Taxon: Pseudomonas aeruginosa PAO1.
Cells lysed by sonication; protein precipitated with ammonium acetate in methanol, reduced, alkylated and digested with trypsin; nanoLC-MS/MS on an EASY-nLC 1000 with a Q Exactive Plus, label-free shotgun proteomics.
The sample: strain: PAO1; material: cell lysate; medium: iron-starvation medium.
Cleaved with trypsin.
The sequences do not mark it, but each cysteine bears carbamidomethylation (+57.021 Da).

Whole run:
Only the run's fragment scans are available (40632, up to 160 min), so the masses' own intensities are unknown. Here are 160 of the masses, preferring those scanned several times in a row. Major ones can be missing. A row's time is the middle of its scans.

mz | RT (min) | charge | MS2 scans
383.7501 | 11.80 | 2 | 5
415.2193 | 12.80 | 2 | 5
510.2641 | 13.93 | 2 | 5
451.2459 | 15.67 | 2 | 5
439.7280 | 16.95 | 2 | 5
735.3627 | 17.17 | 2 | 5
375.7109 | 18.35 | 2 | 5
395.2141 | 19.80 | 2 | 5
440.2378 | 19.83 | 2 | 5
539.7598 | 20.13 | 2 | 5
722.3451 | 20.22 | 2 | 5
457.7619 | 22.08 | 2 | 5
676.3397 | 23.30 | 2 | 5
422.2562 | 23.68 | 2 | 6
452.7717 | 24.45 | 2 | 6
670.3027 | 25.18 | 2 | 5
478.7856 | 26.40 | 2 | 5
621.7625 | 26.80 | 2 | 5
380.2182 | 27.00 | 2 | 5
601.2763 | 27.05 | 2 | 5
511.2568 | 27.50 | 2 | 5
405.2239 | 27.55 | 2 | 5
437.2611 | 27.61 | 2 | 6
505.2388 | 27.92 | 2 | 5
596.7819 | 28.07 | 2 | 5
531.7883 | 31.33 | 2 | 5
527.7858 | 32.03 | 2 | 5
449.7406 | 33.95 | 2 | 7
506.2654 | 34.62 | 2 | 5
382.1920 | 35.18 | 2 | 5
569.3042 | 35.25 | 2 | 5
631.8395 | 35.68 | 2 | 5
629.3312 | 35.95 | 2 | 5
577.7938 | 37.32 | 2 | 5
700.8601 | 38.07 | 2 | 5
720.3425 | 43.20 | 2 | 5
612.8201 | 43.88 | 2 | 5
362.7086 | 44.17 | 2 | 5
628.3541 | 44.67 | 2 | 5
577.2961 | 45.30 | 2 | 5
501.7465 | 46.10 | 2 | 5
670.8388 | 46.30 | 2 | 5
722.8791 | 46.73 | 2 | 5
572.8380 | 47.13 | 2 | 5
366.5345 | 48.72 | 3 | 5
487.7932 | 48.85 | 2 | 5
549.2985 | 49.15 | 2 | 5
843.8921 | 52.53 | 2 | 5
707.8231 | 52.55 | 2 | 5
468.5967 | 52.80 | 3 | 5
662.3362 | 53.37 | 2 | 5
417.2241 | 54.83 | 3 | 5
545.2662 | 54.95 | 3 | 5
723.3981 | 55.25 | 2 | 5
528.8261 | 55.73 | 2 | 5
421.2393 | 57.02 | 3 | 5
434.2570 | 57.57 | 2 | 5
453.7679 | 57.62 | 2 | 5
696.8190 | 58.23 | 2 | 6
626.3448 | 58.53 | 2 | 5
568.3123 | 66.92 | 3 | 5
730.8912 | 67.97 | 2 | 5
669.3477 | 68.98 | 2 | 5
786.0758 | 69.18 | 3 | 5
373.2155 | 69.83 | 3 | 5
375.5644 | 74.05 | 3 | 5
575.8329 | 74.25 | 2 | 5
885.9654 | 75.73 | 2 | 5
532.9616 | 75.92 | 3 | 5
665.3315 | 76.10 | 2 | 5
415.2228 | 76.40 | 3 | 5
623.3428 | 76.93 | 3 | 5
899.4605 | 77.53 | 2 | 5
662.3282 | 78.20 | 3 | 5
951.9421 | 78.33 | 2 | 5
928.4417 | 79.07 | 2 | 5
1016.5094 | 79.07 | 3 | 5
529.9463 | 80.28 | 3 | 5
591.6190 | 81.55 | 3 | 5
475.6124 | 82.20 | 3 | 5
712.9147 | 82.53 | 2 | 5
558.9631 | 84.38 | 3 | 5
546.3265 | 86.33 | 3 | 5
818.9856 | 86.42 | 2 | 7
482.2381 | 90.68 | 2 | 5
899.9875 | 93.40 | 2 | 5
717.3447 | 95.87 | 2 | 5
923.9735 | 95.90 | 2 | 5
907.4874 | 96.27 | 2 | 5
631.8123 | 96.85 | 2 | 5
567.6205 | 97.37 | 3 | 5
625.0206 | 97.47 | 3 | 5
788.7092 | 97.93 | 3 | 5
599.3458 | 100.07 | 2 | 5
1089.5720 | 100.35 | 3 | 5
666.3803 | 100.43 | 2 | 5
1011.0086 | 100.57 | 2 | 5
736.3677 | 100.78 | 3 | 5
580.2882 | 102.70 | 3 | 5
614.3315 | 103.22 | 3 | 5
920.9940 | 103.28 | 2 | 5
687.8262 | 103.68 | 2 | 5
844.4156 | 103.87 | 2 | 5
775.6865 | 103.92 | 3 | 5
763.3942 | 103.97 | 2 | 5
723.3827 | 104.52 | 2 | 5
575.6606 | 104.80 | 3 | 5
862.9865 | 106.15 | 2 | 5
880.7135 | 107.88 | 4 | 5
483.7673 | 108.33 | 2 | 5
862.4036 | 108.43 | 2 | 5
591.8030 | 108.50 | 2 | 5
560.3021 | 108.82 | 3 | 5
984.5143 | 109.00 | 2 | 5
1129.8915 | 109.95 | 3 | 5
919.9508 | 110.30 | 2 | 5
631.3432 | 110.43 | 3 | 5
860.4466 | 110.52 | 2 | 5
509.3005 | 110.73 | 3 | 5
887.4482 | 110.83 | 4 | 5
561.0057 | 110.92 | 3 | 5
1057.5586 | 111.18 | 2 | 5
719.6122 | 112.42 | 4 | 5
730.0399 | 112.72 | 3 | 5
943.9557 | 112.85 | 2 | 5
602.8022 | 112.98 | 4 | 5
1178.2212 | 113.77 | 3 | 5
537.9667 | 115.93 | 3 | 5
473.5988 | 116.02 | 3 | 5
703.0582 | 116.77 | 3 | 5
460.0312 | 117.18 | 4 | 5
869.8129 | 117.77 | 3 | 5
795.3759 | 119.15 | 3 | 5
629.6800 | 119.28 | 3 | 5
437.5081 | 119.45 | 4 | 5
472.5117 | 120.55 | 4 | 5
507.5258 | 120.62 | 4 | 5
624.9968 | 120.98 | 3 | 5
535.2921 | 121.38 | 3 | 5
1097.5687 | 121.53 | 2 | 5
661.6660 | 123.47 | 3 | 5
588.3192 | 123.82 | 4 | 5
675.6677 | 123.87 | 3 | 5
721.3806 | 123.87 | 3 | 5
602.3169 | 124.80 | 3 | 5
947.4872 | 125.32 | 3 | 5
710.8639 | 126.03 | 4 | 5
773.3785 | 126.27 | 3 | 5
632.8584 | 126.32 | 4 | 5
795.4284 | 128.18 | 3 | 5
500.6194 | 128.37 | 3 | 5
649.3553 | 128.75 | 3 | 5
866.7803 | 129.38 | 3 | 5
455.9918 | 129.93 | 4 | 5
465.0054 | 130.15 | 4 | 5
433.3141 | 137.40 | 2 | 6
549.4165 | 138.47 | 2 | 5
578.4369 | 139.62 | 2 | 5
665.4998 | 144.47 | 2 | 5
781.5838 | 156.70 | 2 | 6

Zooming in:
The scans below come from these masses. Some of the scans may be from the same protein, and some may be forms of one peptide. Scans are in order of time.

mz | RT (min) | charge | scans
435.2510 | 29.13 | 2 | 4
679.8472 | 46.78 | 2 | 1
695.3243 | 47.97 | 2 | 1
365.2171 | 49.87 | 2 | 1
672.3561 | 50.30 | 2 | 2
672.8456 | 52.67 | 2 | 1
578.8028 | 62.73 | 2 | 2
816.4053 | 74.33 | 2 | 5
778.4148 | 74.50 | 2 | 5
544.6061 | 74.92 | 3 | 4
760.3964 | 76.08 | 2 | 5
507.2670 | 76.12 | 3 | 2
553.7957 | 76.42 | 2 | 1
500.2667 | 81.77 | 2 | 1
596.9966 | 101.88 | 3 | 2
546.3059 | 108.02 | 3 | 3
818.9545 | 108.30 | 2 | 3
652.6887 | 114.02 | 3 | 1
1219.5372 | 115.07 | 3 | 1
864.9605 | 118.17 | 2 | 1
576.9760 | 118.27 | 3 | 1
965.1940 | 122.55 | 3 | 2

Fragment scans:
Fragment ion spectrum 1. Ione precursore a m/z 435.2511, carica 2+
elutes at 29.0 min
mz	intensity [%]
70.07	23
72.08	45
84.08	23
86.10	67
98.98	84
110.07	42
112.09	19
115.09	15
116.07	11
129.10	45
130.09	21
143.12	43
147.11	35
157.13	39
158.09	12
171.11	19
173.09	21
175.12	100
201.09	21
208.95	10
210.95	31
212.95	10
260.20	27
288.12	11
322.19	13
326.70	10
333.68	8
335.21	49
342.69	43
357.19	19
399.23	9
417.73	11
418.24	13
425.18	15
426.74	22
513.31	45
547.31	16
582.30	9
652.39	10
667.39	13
Call: AERPQLR
Match probability: 60%
Not ruled out: anything else - 40%
Protein: Probable hemin degrading factor (PA4709, Q9HV89), if the peptide is right
Assigned peaks: {"70.07": "Imm-P", "86.10": "Imm-L/I", "112.09": "Imm-R-NH3", "158.09": "y_1-NH3+", "173.09": "a_2+", "175.12": "y_1+", "201.09": "b_2+", "326.70": "y_5-NH3++", "335.21": "y_5++", "357.19": "b_3+", "426.74": "prec-NH3++", "513.31": "y_4+", "582.30": "b_5+", "652.39": "y_5-NH3+"}

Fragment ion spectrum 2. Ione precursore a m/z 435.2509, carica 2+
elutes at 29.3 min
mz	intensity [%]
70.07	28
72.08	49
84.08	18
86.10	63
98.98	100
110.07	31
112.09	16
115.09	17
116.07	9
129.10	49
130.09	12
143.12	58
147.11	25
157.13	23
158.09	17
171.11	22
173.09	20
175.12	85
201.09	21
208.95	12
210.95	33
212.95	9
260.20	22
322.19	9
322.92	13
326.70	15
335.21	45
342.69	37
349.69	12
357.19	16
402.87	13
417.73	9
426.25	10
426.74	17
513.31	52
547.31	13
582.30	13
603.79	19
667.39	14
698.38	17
Call: AERPQLR
Match probability: 60%
Not ruled out: anything else - 40%
Protein: Probable hemin degrading factor (PA4709, Q9HV89), if the peptide is right
Assigned peaks: {"70.07": "Imm-P", "86.10": "Imm-L/I", "112.09": "Imm-R-NH3", "158.09": "y_1-NH3+", "173.09": "a_2+", "175.12": "y_1+", "201.09": "b_2+", "326.70": "y_5-NH3++", "335.21": "y_5++", "357.19": "b_3+", "426.25": "prec-H2O++", "426.74": "prec-NH3++", "513.31": "y_4+", "582.30": "b_5+"}

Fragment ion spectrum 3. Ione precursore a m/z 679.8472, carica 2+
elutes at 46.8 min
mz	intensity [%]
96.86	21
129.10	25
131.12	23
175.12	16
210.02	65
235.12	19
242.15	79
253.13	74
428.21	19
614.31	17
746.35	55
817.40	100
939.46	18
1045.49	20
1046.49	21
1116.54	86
Call: LQADIAAQNGNSR isolated at M+1
Match probability: 99%
Protein: Secreted protein (PA1887, Q9I2L0)
Assigned peaks: {"175.12": "y_1+", "242.15": "b_2+", "428.21": "b_4+", "746.35": "y_7+", "817.40": "y_8+", "1045.49": "y_10+", "1046.49": "y_10+ 13C", "1116.54": "y_11+"}

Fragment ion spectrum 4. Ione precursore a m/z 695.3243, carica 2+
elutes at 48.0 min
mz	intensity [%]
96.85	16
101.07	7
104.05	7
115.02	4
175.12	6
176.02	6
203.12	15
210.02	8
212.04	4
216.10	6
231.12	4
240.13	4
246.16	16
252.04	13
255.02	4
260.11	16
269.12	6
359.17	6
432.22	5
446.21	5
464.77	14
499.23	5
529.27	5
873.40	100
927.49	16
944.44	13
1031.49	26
Call: VMQSAPSAADADAR
Match probability: 99%
Protein: Secreted protein (PA1887, Q9I2L0)
Assigned peaks: {"101.07": "Imm-Q", "104.05": "Imm-M", "175.12": "y_1+", "203.12": "a_2+", "216.10": "internal QS", "231.12": "b_2+", "246.16": "y_2+", "260.11": "internal MQ", "359.17": "b_3+", "432.22": "y_4+", "446.21": "b_4+", "499.23": "b_5-H2O+", "873.40": "y_9+", "944.44": "y_10+"}

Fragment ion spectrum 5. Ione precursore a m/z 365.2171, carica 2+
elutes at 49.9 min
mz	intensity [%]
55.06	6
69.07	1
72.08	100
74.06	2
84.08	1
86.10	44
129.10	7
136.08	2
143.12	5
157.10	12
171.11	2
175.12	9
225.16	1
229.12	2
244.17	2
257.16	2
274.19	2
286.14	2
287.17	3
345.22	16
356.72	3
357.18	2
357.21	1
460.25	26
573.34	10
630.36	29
Call: VGIDAVR
Match probability: 99%
Protein: Probable hemin degrading factor (PA4709, Q9HV89)
Assigned peaks: {"72.08": "Imm-V", "86.10": "Imm-L/I", "129.10": "a_2+", "143.12": "internal GI-CO", "157.10": "b_2+", "171.11": "internal GI", "175.12": "y_1+", "229.12": "internal ID", "257.16": "y_2-NH3+", "274.19": "y_2+", "286.14": "internal GID", "287.17": "y_5++", "345.22": "y_3+", "357.18": "internal GIDA", "460.25": "y_4+", "573.34": "y_5+", "630.36": "y_6+"}

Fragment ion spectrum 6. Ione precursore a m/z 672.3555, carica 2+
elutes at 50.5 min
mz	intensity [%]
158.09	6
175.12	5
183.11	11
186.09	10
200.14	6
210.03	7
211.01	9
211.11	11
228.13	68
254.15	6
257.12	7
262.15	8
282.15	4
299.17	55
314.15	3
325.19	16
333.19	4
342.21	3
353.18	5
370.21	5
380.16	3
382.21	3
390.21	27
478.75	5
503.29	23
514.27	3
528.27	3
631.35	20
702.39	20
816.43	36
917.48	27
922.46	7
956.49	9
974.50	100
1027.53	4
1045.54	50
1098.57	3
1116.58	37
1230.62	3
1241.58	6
Call: LNAAGTNAQLGASR
Match probability: 99%
Protein: UDP-N-acetylmuramate--L-alanine ligase (murC, Q9HW02)
Assigned peaks: {"158.09": "y_1-NH3+", "175.12": "y_1+", "186.09": "internal NA", "200.14": "a_2+", "211.11": "b_2-NH3+", "228.13": "b_2+", "257.12": "internal NAA", "262.15": "y_2+", "282.15": "b_3-NH3+", "299.17": "b_3+", "314.15": "internal NAQ", "333.19": "y_3+", "342.21": "a_4+", "353.18": "b_4-NH3+", "370.21": "b_4+", "390.21": "y_4+", "478.75": "y_10-H2O++", "503.29": "y_5+", "514.27": "y_11-H2O++", "528.27": "b_6+", "631.35": "y_6+", "702.39": "y_7+", "816.43": "y_8+", "917.48": "y_9+", "956.49": "y_10-H2O+", "974.50": "y_10+", "1027.53": "y_11-H2O+", "1045.54": "y_11+", "1098.57": "y_12-H2O+", "1116.58": "y_12+", "1230.62": "y_13+"}

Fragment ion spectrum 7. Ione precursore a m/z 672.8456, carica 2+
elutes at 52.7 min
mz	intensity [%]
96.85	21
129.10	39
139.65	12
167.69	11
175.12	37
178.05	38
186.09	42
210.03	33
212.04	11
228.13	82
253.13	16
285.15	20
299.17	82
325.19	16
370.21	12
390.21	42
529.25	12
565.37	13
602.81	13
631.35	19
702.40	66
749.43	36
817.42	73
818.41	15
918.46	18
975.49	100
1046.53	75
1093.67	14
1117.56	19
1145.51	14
Against scan 6, the neutral mass is about 0.98 Da heavier. Shared peaks include that scan's b_2+, b_3+, b_4+, y_1+, y_4+ and y_6+. Shifted by that mass: scan 6's y_8+ to 817.42, y_9+ to 918.46, y_10+ to 975.49, y_11+ to 1046.53, y_12+ to 1117.56.
Call: LNAAGTN[Deamidated]AQLGASR
Match probability: 99%
Protein: UDP-N-acetylmuramate--L-alanine ligase (murC, Q9HW02)
Assigned peaks: {"175.12": "y_1+", "186.09": "internal NA", "228.13": "b_2+", "299.17": "b_3+", "370.21": "b_4+", "390.21": "y_4+", "631.35": "y_6+", "817.42": "y_8+", "918.46": "y_9+", "975.49": "y_10+", "1046.53": "y_11+", "1117.56": "y_12+"}

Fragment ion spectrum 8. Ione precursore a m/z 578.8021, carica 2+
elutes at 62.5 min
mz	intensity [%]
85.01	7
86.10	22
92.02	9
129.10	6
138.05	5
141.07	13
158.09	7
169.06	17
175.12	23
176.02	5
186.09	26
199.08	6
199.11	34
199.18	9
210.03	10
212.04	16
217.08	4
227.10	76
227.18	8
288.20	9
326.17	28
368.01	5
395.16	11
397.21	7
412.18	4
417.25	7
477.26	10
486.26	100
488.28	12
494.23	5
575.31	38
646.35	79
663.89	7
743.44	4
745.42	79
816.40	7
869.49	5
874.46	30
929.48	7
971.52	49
Call: ANPEVASALER
Match probability: 99%
Protein: UDP-N-acetylmuramate--L-alanine ligase (murC, Q9HW02)
Assigned peaks: {"86.10": "Imm-L/I", "158.09": "a_2+", "169.06": "b_2-NH3+", "175.12": "y_1+", "186.09": "b_2+", "199.11": "internal PE-CO", "227.10": "internal PE", "326.17": "internal PEV", "395.16": "b_4-NH3+", "397.21": "internal PEVA", "412.18": "b_4+", "417.25": "y_3+", "477.26": "y_9-H2O++", "486.26": "y_9++", "488.28": "y_4+", "494.23": "b_5-NH3+", "575.31": "y_5+", "646.35": "y_6+", "745.42": "y_7+", "874.46": "y_8+", "971.52": "y_9+"}

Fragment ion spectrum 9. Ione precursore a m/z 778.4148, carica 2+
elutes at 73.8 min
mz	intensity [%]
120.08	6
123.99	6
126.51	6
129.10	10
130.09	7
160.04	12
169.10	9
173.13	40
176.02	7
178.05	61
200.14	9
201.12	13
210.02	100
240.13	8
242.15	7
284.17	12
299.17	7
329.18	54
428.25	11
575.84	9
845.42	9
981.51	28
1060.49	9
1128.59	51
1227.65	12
Call: SIQVFDQQGVAVHK
Match probability: 90%
Protein: Probable hemin degrading factor (PA4709, Q9HV89)
Assigned peaks: {"120.08": "Imm-F", "129.10": "y_1-H2O+", "130.09": "y_1-NH3+", "173.13": "a_2+", "201.12": "b_2+", "242.15": "internal IQ", "284.17": "y_2+", "329.18": "b_3+", "428.25": "b_4+", "981.51": "y_9+", "1128.59": "y_10+", "1227.65": "y_11+"}

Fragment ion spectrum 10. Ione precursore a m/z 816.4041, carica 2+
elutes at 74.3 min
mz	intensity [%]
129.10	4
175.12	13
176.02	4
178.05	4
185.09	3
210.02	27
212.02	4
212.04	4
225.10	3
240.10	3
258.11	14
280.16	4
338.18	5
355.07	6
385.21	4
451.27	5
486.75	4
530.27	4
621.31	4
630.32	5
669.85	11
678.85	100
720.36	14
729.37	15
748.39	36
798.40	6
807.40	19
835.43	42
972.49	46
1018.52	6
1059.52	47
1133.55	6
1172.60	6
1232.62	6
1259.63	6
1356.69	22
Call: SSTPSLSHSPAELYR
Match probability: 99%
Protein: Probable hemin degrading factor (PA4709, Q9HV89)
Assigned peaks: {"175.12": "y_1+", "185.09": "internal PS", "225.10": "internal SH", "258.11": "b_3-H2O+", "338.18": "y_2+", "385.21": "internal PSLS", "451.27": "y_3+", "486.75": "y_8++", "530.27": "y_9++", "621.31": "y_11-H2O++", "630.32": "y_11++", "669.85": "y_12-H2O++", "678.85": "y_12++", "720.36": "y_13-H2O++", "729.37": "y_13++", "748.39": "y_6+", "807.40": "prec-H2O++", "835.43": "y_7+", "972.49": "y_8+", "1059.52": "y_9+", "1172.60": "y_10+", "1259.63": "y_11+", "1356.69": "y_12+"}

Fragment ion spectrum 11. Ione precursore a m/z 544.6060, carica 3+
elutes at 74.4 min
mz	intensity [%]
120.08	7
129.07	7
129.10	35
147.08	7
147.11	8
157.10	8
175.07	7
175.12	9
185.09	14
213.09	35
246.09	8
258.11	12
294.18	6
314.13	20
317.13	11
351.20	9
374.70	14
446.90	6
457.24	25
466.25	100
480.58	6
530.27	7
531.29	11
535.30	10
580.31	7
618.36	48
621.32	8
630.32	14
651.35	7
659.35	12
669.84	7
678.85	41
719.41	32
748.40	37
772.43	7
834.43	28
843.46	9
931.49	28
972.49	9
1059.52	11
The same neutral mass as scan 10, in a different charge state and at about the same time. Shared peaks include scan 10's y_1+, y_6+, y_8+, y_9+, y_9++, y_11++ and y_12++.
Call: SSTPSLSHSPAELYR
Match probability: 99%
Protein: Probable hemin degrading factor (PA4709, Q9HV89)
Assigned peaks: {"147.08": "a_2+", "175.07": "b_2+", "175.12": "y_1+", "258.11": "b_3-H2O+", "374.70": "y_6++", "530.27": "y_9++", "580.31": "y_4+", "621.32": "y_11-H2O++", "630.32": "y_11++", "651.35": "y_5+", "669.84": "y_12-H2O++", "678.85": "y_12++", "748.40": "y_6+", "972.49": "y_8+", "1059.52": "y_9+"}
Likely also present: GVPDTPGVAFK (2+, m/z 544.29): y_1+ 147.11, b_2+ 157.10, y_2+ 294.18, y_6+ 618.36, y_7+ 719.41, y_8+ 834.43, y_9+ 931.49

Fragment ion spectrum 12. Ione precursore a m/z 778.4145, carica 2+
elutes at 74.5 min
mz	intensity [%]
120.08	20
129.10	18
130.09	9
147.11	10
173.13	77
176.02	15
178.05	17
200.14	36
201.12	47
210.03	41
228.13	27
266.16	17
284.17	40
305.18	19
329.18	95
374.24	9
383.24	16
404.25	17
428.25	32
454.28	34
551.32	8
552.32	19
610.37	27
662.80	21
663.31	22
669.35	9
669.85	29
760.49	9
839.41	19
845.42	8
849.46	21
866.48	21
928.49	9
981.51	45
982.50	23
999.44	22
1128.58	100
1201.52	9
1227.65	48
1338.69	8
Same precursor as scan 9. Shared peaks include that scan's b_2+, b_3+, b_4+, y_2+, y_9+, y_10+ and y_11+.
Call: SIQVFDQQGVAVHK
Match probability: 99%
Protein: Probable hemin degrading factor (PA4709, Q9HV89)
Assigned peaks: {"120.08": "Imm-F", "129.10": "y_1-H2O+", "130.09": "y_1-NH3+", "147.11": "y_1+", "173.13": "a_2+", "200.14": "internal QV-CO", "201.12": "b_2+", "228.13": "internal QV", "266.16": "y_2-H2O+", "284.17": "y_2+", "329.18": "b_3+", "383.24": "y_3+", "428.25": "b_4+", "454.28": "y_4+", "610.37": "y_6+", "669.35": "y_12-H2O++", "849.46": "y_8-NH3+", "866.48": "y_8+", "981.51": "y_9+", "1128.58": "y_10+", "1227.65": "y_11+"}

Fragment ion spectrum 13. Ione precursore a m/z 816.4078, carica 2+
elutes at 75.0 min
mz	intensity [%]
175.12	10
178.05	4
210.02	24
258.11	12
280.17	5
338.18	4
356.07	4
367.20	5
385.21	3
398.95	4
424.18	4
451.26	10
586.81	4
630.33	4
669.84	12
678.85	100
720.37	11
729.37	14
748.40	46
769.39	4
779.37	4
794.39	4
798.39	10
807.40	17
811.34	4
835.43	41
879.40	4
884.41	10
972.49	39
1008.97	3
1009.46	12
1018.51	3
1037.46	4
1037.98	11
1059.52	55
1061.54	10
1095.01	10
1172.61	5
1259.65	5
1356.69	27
The same neutral mass as scan 11, at another charge. The peaks in common include that scan's y_1+, y_6+, y_8+, y_9+, y_11++ and y_12++.
Call: SSTPSLSHSPAELYR
Match probability: 99%
Protein: Probable hemin degrading factor (PA4709, Q9HV89)
Assigned peaks: {"175.12": "y_1+", "258.11": "b_3-H2O+", "338.18": "y_2+", "385.21": "internal PSLS", "451.26": "y_3+", "586.81": "y_10++", "630.33": "y_11++", "669.84": "y_12-H2O++", "678.85": "y_12++", "720.37": "y_13-H2O++", "729.37": "y_13++", "748.40": "y_6+", "779.37": "b_8-H2O+", "807.40": "prec-H2O++", "835.43": "y_7+", "884.41": "b_9+", "972.49": "y_8+", "1059.52": "y_9+", "1172.61": "y_10+", "1356.69": "y_12+"}

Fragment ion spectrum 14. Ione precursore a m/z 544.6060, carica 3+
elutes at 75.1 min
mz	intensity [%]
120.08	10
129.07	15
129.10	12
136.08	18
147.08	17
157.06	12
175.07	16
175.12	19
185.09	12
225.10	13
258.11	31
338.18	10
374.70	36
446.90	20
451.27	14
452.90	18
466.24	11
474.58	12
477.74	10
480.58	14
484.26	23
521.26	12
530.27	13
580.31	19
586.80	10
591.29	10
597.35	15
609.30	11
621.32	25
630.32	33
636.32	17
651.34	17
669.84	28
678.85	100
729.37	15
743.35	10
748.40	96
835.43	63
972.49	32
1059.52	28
The same precursor as scan 11. Recurring here: that scan's y_5+, y_6+, y_6++, y_8+, y_9+, y_9++, y_11++ and y_12++.
Call: SSTPSLSHSPAELYR
Match probability: 99%
Protein: Probable hemin degrading factor (PA4709, Q9HV89)
Assigned peaks: {"136.08": "Imm-Y", "147.08": "a_2+", "157.06": "b_2-H2O+", "175.07": "b_2+", "175.12": "y_1+", "185.09": "internal PS", "225.10": "internal SH", "258.11": "b_3-H2O+", "338.18": "y_2+", "374.70": "y_6++", "451.27": "y_3+", "452.90": "y_12+++", "477.74": "y_8-H2O++", "521.26": "y_9-H2O++", "530.27": "y_9++", "580.31": "y_4+", "586.80": "y_10++", "609.30": "internal PSLSHS", "621.32": "y_11-H2O++", "630.32": "y_11++", "651.34": "y_5+", "669.84": "y_12-H2O++", "678.85": "y_12++", "729.37": "y_13++", "748.40": "y_6+", "835.43": "y_7+", "972.49": "y_8+", "1059.52": "y_9+"}

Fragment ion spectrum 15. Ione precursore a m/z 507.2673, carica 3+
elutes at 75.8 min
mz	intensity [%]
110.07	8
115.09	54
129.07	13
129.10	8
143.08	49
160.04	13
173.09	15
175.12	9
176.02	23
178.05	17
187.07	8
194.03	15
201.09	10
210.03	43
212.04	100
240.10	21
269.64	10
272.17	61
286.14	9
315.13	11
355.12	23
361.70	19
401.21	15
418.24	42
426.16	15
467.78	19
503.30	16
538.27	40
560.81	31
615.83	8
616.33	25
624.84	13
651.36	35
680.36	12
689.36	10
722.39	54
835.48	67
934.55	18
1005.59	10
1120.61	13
Call: AAEQDAVLALHEPR
Match probability: 99%
Protein: Probable hemin degrading factor (PA4709, Q9HV89)
Assigned peaks: {"110.07": "Imm-H", "115.09": "a_2+", "143.08": "b_2+", "173.09": "internal AE-CO", "175.12": "y_1+", "187.07": "internal DA", "201.09": "internal AE", "269.64": "y_4++", "272.17": "y_2+", "286.14": "internal DAV", "315.13": "internal QDA", "361.70": "y_6++", "401.21": "y_3+", "418.24": "y_7++", "467.78": "y_8++", "503.30": "y_9++", "538.27": "y_4+", "560.81": "y_10++", "615.83": "y_11-H2O++", "616.33": "y_11-NH3++", "624.84": "y_11++", "651.36": "y_5+", "680.36": "y_12-H2O++", "689.36": "y_12++", "722.39": "y_6+", "835.48": "y_7+", "934.55": "y_8+", "1005.59": "y_9+", "1120.61": "y_10+"}

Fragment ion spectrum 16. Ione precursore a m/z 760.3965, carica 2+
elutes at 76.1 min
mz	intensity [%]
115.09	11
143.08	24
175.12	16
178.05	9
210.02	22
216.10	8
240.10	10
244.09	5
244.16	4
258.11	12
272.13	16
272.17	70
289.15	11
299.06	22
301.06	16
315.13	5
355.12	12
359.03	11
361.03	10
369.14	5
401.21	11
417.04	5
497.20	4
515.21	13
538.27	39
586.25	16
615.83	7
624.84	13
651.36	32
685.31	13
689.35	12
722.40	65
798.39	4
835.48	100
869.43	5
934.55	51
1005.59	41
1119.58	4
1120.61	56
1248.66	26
Same neutral mass as scan 15, at another charge and at about the same time. The peaks in common include scan 15's y_5+, y_6+, y_7+, y_8+, y_9+, y_10+, y_11++ and y_12++.
Call: AAEQDAVLALHEPR
Match probability: 99%
Protein: Probable hemin degrading factor (PA4709, Q9HV89)
Assigned peaks: {"115.09": "a_2+", "143.08": "b_2+", "175.12": "y_1+", "216.10": "internal QD-CO", "240.10": "internal EQ-H2O", "244.09": "internal QD", "258.11": "internal EQ", "272.13": "b_3+", "272.17": "y_2+", "315.13": "internal QDA", "401.21": "y_3+", "497.20": "b_5-H2O+", "515.21": "b_5+", "538.27": "y_4+", "586.25": "b_6+", "615.83": "y_11-H2O++", "624.84": "y_11++", "651.36": "y_5+", "685.31": "b_7+", "689.35": "y_12++", "722.40": "y_6+", "798.39": "b_8+", "835.48": "y_7+", "869.43": "b_9+", "934.55": "y_8+", "1005.59": "y_9+", "1119.58": "b_11+", "1120.61": "y_10+", "1248.66": "y_11+"}

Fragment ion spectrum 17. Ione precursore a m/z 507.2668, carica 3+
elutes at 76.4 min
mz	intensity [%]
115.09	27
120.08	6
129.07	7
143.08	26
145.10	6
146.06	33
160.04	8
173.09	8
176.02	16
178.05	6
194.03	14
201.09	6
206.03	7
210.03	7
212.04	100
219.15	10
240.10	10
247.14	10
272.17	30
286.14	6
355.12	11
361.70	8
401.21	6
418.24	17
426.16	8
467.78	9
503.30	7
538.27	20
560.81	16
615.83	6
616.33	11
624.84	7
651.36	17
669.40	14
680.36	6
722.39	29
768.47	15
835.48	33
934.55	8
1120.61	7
Same neutral mass as scan 16, in a different charge state and at about the same time. The peaks in common include that scan's y_3+, y_4+, y_5+, y_6+, y_7+, y_8+, y_10+ and y_11++.
Call: AAEQDAVLALHEPR
Match probability: 99%
Protein: Probable hemin degrading factor (PA4709, Q9HV89)
Assigned peaks: {"115.09": "a_2+", "143.08": "b_2+", "173.09": "internal AE-CO", "201.09": "internal AE", "272.17": "y_2+", "286.14": "internal DAV", "361.70": "y_6++", "401.21": "y_3+", "418.24": "y_7++", "467.78": "y_8++", "503.30": "y_9++", "538.27": "y_4+", "560.81": "y_10++", "615.83": "y_11-H2O++", "616.33": "y_11-NH3++", "624.84": "y_11++", "651.36": "y_5+", "680.36": "y_12-H2O++", "722.39": "y_6+", "835.48": "y_7+", "934.55": "y_8+", "1120.61": "y_10+"}

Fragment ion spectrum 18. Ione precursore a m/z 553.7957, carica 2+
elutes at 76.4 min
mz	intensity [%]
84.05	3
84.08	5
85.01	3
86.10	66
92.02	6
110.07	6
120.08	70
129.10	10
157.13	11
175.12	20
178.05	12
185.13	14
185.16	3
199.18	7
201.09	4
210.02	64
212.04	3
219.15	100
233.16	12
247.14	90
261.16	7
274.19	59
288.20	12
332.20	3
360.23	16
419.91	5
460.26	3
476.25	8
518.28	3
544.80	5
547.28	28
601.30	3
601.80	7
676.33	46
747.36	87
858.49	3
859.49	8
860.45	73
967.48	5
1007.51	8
Call: VFLAEASDVR
Match probability: 99%
Protein: Probable hemin degrading factor (PA4709, Q9HV89)
Assigned peaks: {"84.05": "Imm-E-H2O", "86.10": "Imm-L/I", "120.08": "Imm-F", "157.13": "internal LA-CO", "175.12": "y_1+", "185.13": "internal LA", "201.09": "internal AE", "219.15": "a_2+", "233.16": "internal FL-CO", "247.14": "b_2+", "261.16": "internal FL", "274.19": "y_2+", "332.20": "internal FLA", "360.23": "b_3+", "476.25": "y_4+", "547.28": "y_5+", "676.33": "y_6+", "747.36": "y_7+", "860.45": "y_8+", "1007.51": "y_9+"}

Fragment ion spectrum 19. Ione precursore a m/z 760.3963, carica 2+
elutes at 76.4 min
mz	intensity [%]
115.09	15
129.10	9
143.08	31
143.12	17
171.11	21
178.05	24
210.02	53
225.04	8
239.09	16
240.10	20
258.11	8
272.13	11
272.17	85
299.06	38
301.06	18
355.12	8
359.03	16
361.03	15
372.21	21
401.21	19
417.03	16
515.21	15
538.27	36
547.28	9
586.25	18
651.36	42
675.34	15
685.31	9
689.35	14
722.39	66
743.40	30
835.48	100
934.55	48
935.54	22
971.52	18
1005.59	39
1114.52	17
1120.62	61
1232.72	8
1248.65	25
Same precursor as scan 16 and at about the same time. The peaks in common include that scan's y_3+, y_4+, y_5+, y_6+, y_7+, y_8+, y_9+ and y_10+.
Call: AAEQDAVLALHEPR
Match probability: 99%
Protein: Probable hemin degrading factor (PA4709, Q9HV89)
Assigned peaks: {"115.09": "a_2+", "143.08": "b_2+", "143.12": "internal AV-CO", "171.11": "internal AV", "240.10": "internal EQ-H2O", "258.11": "internal EQ", "272.13": "b_3+", "272.17": "y_2+", "401.21": "y_3+", "515.21": "b_5+", "538.27": "y_4+", "586.25": "b_6+", "651.36": "y_5+", "685.31": "b_7+", "722.39": "y_6+", "835.48": "y_7+", "934.55": "y_8+", "1005.59": "y_9+", "1120.62": "y_10+"}

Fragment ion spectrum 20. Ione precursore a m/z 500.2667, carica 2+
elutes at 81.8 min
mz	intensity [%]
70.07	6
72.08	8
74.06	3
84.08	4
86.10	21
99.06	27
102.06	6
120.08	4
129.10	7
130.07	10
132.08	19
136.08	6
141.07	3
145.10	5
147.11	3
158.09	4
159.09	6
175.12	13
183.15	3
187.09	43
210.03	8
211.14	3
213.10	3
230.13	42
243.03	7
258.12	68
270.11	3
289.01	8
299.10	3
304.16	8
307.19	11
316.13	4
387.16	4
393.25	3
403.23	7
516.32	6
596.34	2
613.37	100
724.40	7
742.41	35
Call: AWEPLVER
Match probability: 99%
Protein: Probable hemin degrading factor (PA4709, Q9HV89)
Assigned peaks: {"70.07": "Imm-P", "72.08": "Imm-V", "86.10": "Imm-L/I", "102.06": "Imm-E", "158.09": "y_1-NH3+", "159.09": "Imm-W", "175.12": "y_1+", "183.15": "internal PL-CO", "211.14": "internal PL", "230.13": "a_2+", "258.12": "b_2+", "304.16": "y_2+", "307.19": "y_5++", "316.13": "internal WE", "387.16": "b_3+", "403.23": "y_3+", "516.32": "y_4+", "596.34": "y_5-NH3+", "613.37": "y_5+", "724.40": "y_6-H2O+", "742.41": "y_6+"}

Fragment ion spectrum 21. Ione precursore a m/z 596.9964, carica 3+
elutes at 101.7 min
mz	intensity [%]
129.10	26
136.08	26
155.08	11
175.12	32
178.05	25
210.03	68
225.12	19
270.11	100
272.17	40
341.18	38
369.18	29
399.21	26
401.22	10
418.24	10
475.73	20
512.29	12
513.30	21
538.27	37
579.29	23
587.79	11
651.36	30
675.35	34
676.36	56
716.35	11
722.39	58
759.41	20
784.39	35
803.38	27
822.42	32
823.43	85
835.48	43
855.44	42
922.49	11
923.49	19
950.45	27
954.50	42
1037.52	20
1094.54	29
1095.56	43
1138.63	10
Relative to scan 15, this peptide measures about 269.19 Da heavier. Shared peaks include scan 15's y_1+, y_2+, y_3+, y_4+, y_5+, y_6+, y_7+ and y_7++.
Call: LRAAEQDAVLALHEPR
Match probability: 99%
Protein: Probable hemin degrading factor (PA4709, Q9HV89)
Assigned peaks: {"175.12": "y_1+", "272.17": "y_2+", "401.22": "y_3+", "418.24": "y_7++", "538.27": "y_4+", "651.36": "y_5+", "722.39": "y_6+", "759.41": "b_14++", "784.39": "b_7+", "835.48": "y_7+", "855.44": "b_8+", "954.50": "b_9+", "1138.63": "b_11+"}

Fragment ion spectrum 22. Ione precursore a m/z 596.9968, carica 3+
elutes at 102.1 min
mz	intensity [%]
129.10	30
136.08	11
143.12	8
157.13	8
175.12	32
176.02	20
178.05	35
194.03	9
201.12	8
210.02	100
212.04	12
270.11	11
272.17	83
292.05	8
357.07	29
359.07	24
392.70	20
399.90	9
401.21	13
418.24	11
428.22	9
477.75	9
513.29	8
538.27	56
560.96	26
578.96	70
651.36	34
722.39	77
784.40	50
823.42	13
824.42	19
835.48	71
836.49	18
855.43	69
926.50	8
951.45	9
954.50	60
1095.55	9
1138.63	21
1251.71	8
The same precursor as scan 21 and at about the same time. Recurring here: scan 21's y_1+, y_2+, y_3+, y_4+, y_5+, y_6+, y_7+ and y_7++.
Call: LRAAEQDAVLALHEPR
Match probability: 99%
Protein: Probable hemin degrading factor (PA4709, Q9HV89)
Assigned peaks: {"175.12": "y_1+", "272.17": "y_2+", "392.70": "b_7++", "401.21": "y_3+", "418.24": "y_7++", "428.22": "b_8++", "477.75": "b_9++", "538.27": "y_4+", "651.36": "y_5+", "722.39": "y_6+", "784.40": "b_7+", "835.48": "y_7+", "855.43": "b_8+", "926.50": "a_9+", "954.50": "b_9+", "1138.63": "b_11+", "1251.71": "b_12+"}

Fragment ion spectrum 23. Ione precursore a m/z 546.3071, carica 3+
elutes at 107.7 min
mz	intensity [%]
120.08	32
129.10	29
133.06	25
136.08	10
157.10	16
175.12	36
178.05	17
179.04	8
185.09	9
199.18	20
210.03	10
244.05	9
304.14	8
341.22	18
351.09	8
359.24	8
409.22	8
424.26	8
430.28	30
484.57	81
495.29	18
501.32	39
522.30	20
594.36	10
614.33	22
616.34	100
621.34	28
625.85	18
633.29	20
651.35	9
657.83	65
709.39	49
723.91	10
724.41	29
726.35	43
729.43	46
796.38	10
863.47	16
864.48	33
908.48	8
Call: APAAALVDAQIDAAALR
Match probability: 99%
Protein: Probable hemin degrading factor (PA4709, Q9HV89)
Assigned peaks: {"175.12": "y_1+", "359.24": "y_3+", "424.26": "internal PAAAL", "430.28": "y_4+", "495.29": "b_6+", "501.32": "y_5+", "594.36": "b_7+", "616.34": "y_6+", "709.39": "b_8+", "729.43": "y_7+", "908.48": "b_10+"}

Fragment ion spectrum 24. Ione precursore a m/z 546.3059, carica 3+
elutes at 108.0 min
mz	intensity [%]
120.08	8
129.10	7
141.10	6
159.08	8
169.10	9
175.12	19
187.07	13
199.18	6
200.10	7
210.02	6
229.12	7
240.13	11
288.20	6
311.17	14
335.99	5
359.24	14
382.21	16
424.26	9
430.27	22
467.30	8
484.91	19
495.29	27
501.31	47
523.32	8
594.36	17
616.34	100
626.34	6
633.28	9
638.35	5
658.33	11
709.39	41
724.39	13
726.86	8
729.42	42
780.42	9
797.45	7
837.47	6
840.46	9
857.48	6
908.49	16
Same precursor as scan 23 and at about the same time. Recurring here: scan 23's b_8+, b_10+, y_1+, y_3+, y_4+, y_5+, y_6+ and y_7+.
Call: APAAALVDAQIDAAALR
Match probability: 99%
Protein: Probable hemin degrading factor (PA4709, Q9HV89)
Assigned peaks: {"141.10": "a_2+", "159.08": "internal DA-CO", "169.10": "b_2+", "175.12": "y_1+", "187.07": "internal DA", "200.10": "internal AQ", "229.12": "internal ID", "240.13": "b_3+", "288.20": "y_2+", "311.17": "b_4+", "359.24": "y_3+", "382.21": "b_5+", "424.26": "internal PAAAL", "430.27": "y_4+", "467.30": "a_6+", "495.29": "b_6+", "501.31": "y_5+", "523.32": "internal PAAALV", "594.36": "b_7+", "616.34": "y_6+", "709.39": "b_8+", "729.42": "y_7+", "780.42": "b_9+", "840.46": "y_8-NH3+", "857.48": "y_8+", "908.49": "b_10+"}

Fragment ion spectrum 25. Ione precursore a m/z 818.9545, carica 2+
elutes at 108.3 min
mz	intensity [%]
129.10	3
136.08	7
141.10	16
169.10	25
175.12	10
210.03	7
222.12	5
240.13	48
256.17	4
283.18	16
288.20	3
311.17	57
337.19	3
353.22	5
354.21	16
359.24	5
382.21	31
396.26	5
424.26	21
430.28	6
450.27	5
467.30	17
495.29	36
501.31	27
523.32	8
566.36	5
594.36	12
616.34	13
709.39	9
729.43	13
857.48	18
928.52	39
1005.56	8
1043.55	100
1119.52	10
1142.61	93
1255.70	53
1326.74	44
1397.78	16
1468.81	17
Same neutral mass as scan 24, at another charge and at about the same time. Recurring here: scan 24's y_1+, y_2+, y_3+, y_4+, y_5+, y_6+, y_7+ and y_8+.
Call: APAAALVDAQIDAAALR
Match probability: 99%
Protein: Probable hemin degrading factor (PA4709, Q9HV89)
Assigned peaks: {"141.10": "a_2+", "169.10": "b_2+", "175.12": "y_1+", "222.12": "b_3-H2O+", "240.13": "b_3+", "256.17": "internal AAL", "283.18": "a_4+", "288.20": "y_2+", "311.17": "b_4+", "354.21": "a_5+", "359.24": "y_3+", "382.21": "b_5+", "424.26": "internal PAAAL", "430.28": "y_4+", "467.30": "a_6+", "495.29": "b_6+", "501.31": "y_5+", "523.32": "internal PAAALV", "566.36": "a_7+", "594.36": "b_7+", "616.34": "y_6+", "709.39": "b_8+", "729.43": "y_7+", "857.48": "y_8+", "928.52": "y_9+", "1043.55": "y_10+", "1142.61": "y_11+", "1255.70": "y_12+", "1326.74": "y_13+", "1397.78": "y_14+", "1468.81": "y_15+"}

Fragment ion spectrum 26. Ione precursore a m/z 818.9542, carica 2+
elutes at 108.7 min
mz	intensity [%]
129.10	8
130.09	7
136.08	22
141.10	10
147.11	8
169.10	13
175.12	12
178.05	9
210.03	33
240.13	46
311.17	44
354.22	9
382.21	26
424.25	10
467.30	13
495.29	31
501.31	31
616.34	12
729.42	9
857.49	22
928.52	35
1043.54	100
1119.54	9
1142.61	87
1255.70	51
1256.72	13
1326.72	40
Same precursor as scan 25 and at about the same time. Recurring here: that scan's y_6+, y_7+, y_8+, y_9+, y_10+, y_11+, y_12+ and y_13+.
Call: APAAALVDAQIDAAALR
Match probability: 99%
Protein: Probable hemin degrading factor (PA4709, Q9HV89)
Assigned peaks: {"141.10": "a_2+", "169.10": "b_2+", "175.12": "y_1+", "240.13": "b_3+", "311.17": "b_4+", "382.21": "b_5+", "424.25": "internal PAAAL", "467.30": "a_6+", "495.29": "b_6+", "501.31": "y_5+", "616.34": "y_6+", "729.42": "y_7+", "857.49": "y_8+", "928.52": "y_9+", "1043.54": "y_10+", "1142.61": "y_11+", "1255.70": "y_12+", "1326.72": "y_13+"}

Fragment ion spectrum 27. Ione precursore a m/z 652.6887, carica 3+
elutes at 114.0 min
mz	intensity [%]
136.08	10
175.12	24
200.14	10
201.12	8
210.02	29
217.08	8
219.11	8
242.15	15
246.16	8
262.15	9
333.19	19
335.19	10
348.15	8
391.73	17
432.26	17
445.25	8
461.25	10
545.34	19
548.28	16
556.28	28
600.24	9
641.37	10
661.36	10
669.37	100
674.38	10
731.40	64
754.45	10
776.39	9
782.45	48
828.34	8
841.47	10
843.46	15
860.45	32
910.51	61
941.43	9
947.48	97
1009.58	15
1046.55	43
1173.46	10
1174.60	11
Call: ARDAAALLQVSEGELVASR
Match probability: 99%
Protein: Probable hemin degrading factor (PA4709, Q9HV89)
Assigned peaks: {"175.12": "y_1+", "217.08": "internal SE", "242.15": "internal LQ", "262.15": "y_2+", "333.19": "y_3+", "335.19": "b_7++", "391.73": "b_8++", "432.26": "y_4+", "545.34": "y_5+", "556.28": "b_6+", "641.37": "a_7+", "669.37": "b_7+", "674.38": "y_6+", "731.40": "y_7+", "754.45": "a_8+", "782.45": "b_8+", "860.45": "y_8+", "910.51": "b_9+", "947.48": "y_9+", "1009.58": "b_10+", "1046.55": "y_10+", "1174.60": "y_11+"}

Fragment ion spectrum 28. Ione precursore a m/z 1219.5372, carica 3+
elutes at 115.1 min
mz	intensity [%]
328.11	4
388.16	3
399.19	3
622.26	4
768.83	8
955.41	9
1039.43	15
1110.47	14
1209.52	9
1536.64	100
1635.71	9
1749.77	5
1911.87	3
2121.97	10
Call: ASAAEDKATYCGSGFTQYLVPDDVAGCSLSEACR
Match probability: 60%
Not ruled out: anything else - 40%
Protein: Secreted protein (PA1887, Q9I2L0), if the peptide is right
Assigned peaks: {"328.11": "internal PDD", "622.26": "y_5+", "768.83": "y_14++", "1039.43": "y_9+", "1110.47": "y_10+", "1209.52": "y_11+", "1536.64": "y_14+", "1635.71": "y_15+", "1749.77": "y_32++", "1911.87": "y_17+"}

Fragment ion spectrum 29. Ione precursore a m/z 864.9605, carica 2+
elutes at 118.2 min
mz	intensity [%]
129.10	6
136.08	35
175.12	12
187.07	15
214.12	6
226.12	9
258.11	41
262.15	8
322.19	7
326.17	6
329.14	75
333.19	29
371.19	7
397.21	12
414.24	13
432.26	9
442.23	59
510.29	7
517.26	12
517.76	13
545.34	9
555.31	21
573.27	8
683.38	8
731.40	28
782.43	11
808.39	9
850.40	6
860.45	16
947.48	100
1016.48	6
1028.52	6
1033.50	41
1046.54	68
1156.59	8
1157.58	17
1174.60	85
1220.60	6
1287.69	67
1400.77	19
Against scan 27, this peptide measures about 227.14 Da lighter. Recurring here: scan 27's y_3+, y_4+, y_5+, y_7+, y_8+, y_9+, y_10+ and y_11+. Moved by the same mass: that scan's b_6+ to 329.14 (b_4+ here), b_7+ to 442.23 (b_5+ here), b_8+ to 555.31 (b_6+ here), b_9+ to 683.38 (b_7+ here), b_10+ to 782.43 (b_8+ here).
Call: DAAALLQVSEGELVASR
Match probability: 99%
Protein: Probable hemin degrading factor (PA4709, Q9HV89)
Assigned peaks: {"175.12": "y_1+", "187.07": "b_2+", "214.12": "internal AAA", "258.11": "b_3+", "262.15": "y_2+", "329.14": "b_4+", "333.19": "y_3+", "414.24": "a_5+", "432.26": "y_4+", "442.23": "b_5+", "545.34": "y_5+", "555.31": "b_6+", "683.38": "b_7+", "731.40": "y_7+", "782.43": "b_8+", "860.45": "y_8+", "947.48": "y_9+", "1046.54": "y_10+", "1156.59": "y_11-H2O+", "1157.58": "y_11-NH3+", "1174.60": "y_11+", "1287.69": "y_12+", "1400.77": "y_13+"}

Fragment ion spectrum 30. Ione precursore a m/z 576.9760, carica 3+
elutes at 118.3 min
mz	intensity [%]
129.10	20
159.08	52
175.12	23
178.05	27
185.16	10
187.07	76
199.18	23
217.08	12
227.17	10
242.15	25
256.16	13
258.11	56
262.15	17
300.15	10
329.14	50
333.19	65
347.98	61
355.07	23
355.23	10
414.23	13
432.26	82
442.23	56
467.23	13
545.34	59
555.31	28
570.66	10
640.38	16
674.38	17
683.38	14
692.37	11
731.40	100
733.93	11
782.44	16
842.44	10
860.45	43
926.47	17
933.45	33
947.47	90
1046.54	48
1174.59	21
Same neutral mass as scan 29, at another charge and at about the same time. The peaks in common include scan 29's y_3+, y_4+, y_5+, y_7+, y_8+, y_9+, y_10+ and y_11+.
Call: DAAALLQVSEGELVASR
Match probability: 99%
Protein: Probable hemin degrading factor (PA4709, Q9HV89)
Assigned peaks: {"159.08": "a_2+", "175.12": "y_1+", "187.07": "b_2+", "199.18": "internal LL-CO", "217.08": "internal SE", "227.17": "internal LL", "242.15": "internal LQ", "256.16": "internal AAL", "258.11": "b_3+", "262.15": "y_2+", "300.15": "internal GEL", "329.14": "b_4+", "333.19": "y_3+", "355.23": "internal LLQ", "414.23": "a_5+", "432.26": "y_4+", "442.23": "b_5+", "545.34": "y_5+", "555.31": "b_6+", "674.38": "y_6+", "692.37": "y_13-NH3++", "731.40": "y_7+", "782.44": "b_8+", "842.44": "y_8-H2O+", "860.45": "y_8+", "947.47": "y_9+", "1046.54": "y_10+", "1174.59": "y_11+"}

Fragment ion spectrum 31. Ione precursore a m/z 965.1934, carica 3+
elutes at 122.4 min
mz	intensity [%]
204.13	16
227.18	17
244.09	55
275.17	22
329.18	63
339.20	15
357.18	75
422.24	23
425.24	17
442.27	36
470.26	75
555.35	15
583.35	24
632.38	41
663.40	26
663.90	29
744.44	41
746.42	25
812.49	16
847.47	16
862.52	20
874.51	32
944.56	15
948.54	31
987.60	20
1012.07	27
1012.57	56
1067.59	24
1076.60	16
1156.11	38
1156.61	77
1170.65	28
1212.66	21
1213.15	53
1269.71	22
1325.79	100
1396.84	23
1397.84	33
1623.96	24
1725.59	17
Call: AGDILLCQGAGDVGGLAPQLIKNPLFAGK
Match probability: 99%
Protein: UDP-N-acetylmuramate--L-alanine ligase (murC, Q9HW02)
Assigned peaks: {"204.13": "y_2+", "227.18": "internal IL", "244.09": "b_3+", "275.17": "y_3+", "329.18": "a_4+", "339.20": "internal PQL", "357.18": "b_4+", "422.24": "y_4+", "442.27": "a_5+", "470.26": "b_5+", "555.35": "a_6+", "583.35": "b_6+", "632.38": "y_6+", "663.40": "y_12++", "663.90": "y_12++ 13C", "746.42": "y_7+", "812.49": "y_16++", "874.51": "y_8+", "987.60": "y_9+", "1012.07": "y_21++", "1012.57": "y_21++ 13C", "1067.59": "y_22-NH3++", "1156.11": "y_23++", "1156.61": "y_23++ 13C", "1212.66": "y_24++", "1213.15": "y_24++ 13C", "1325.79": "y_12+", "1396.84": "y_13+", "1397.84": "y_13+ 13C", "1623.96": "y_16+"}

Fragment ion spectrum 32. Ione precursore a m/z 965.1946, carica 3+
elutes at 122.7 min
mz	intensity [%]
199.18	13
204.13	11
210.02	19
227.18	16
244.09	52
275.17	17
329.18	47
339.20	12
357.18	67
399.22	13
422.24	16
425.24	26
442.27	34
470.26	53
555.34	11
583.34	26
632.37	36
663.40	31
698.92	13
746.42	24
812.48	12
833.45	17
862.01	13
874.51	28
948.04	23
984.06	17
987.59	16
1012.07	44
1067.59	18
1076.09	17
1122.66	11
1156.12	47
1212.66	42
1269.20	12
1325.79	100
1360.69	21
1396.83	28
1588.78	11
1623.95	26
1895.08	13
The same precursor as scan 31 and at about the same time. Shared peaks include scan 31's y_12+, y_12++, y_13+, y_16+, y_16++, y_21++, y_23++ and y_24++.
Call: AGDILLCQGAGDVGGLAPQLIKNPLFAGK
Match probability: 99%
Protein: UDP-N-acetylmuramate--L-alanine ligase (murC, Q9HW02)
Assigned peaks: {"199.18": "internal IL-CO", "204.13": "y_2+", "227.18": "internal IL", "244.09": "b_3+", "275.17": "y_3+", "329.18": "a_4+", "339.20": "internal PQL", "357.18": "b_4+", "399.22": "internal GDIL", "422.24": "y_4+", "442.27": "a_5+", "470.26": "b_5+", "555.34": "a_6+", "583.34": "b_6+", "632.37": "y_6+", "663.40": "y_12++", "698.92": "y_13++", "746.42": "y_7+", "812.48": "y_16++", "862.01": "y_17++", "874.51": "y_8+", "948.04": "y_19++", "987.59": "y_9+", "1012.07": "y_21++", "1067.59": "y_22-NH3++", "1076.09": "y_22++", "1156.12": "y_23++", "1212.66": "y_24++", "1269.20": "y_25++", "1325.79": "y_12+", "1396.83": "y_13+", "1623.95": "y_16+", "1895.08": "y_19+"}

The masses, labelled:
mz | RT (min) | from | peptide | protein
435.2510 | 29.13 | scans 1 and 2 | AERPQLR (uncertain) | Probable hemin degrading factor (Q9HV89), if the peptide is right
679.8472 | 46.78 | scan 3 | LQADIAAQNGNSR isolated at M+1 | Secreted protein (Q9I2L0)
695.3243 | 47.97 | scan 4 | VMQSAPSAADADAR | Secreted protein (Q9I2L0)
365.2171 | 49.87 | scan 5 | VGIDAVR | Probable hemin degrading factor (Q9HV89)
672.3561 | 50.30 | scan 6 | LNAAGTNAQLGASR | murC
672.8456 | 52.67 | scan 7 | LNAAGTN[Deamidated]AQLGASR | murC
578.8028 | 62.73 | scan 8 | ANPEVASALER | murC
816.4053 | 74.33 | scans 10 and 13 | SSTPSLSHSPAELYR | Probable hemin degrading factor (Q9HV89)
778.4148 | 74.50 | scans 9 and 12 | SIQVFDQQGVAVHK | Probable hemin degrading factor (Q9HV89)
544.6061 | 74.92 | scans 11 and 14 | SSTPSLSHSPAELYR | Probable hemin degrading factor (Q9HV89)
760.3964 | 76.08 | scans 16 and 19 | AAEQDAVLALHEPR | Probable hemin degrading factor (Q9HV89)
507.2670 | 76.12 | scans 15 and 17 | AAEQDAVLALHEPR | Probable hemin degrading factor (Q9HV89)
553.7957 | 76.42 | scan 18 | VFLAEASDVR | Probable hemin degrading factor (Q9HV89)
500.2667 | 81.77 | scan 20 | AWEPLVER | Probable hemin degrading factor (Q9HV89)
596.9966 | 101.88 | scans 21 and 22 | LRAAEQDAVLALHEPR | Probable hemin degrading factor (Q9HV89)
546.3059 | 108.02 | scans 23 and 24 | APAAALVDAQIDAAALR | Probable hemin degrading factor (Q9HV89)
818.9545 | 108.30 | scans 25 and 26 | APAAALVDAQIDAAALR | Probable hemin degrading factor (Q9HV89)
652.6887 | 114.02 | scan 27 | ARDAAALLQVSEGELVASR | Probable hemin degrading factor (Q9HV89)
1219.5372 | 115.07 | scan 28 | ASAAEDKATYCGSGFTQYLVPDDVAGCSLSEACR (uncertain) | Secreted protein (Q9I2L0), if the peptide is right
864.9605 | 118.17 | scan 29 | DAAALLQVSEGELVASR | Probable hemin degrading factor (Q9HV89)
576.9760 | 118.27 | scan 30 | DAAALLQVSEGELVASR | Probable hemin degrading factor (Q9HV89)
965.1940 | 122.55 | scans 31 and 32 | AGDILLCQGAGDVGGLAPQLIKNPLFAGK | murC

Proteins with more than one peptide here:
- Scans 3 and 4: 2 peptides of Secreted protein (PA1887, Q9I2L0). These scans cover residues 99-111 and 144-157 of its 222 residues. Scan 28 may belong here too.
- Scans 5, 9, 10, 11, 12, 13, 14, 15, 16, 17, 18, 19, 20, 21, 22, 23, 24, 25, 26, 27, 29 and 30: 10 peptides of Probable hemin degrading factor (PA4709, Q9HV89). These scans cover residues 2-16, 30-55 and 135-199 of its 354 residues. Scans 1 and 2 may belong here too.
- Scans 6, 7, 8, 31 and 32: 3 peptides of UDP-N-acetylmuramate--L-alanine ligase (murC, Q9HW02). These scans cover residues 87-97, 152-165 and 447-475 of its 480 residues.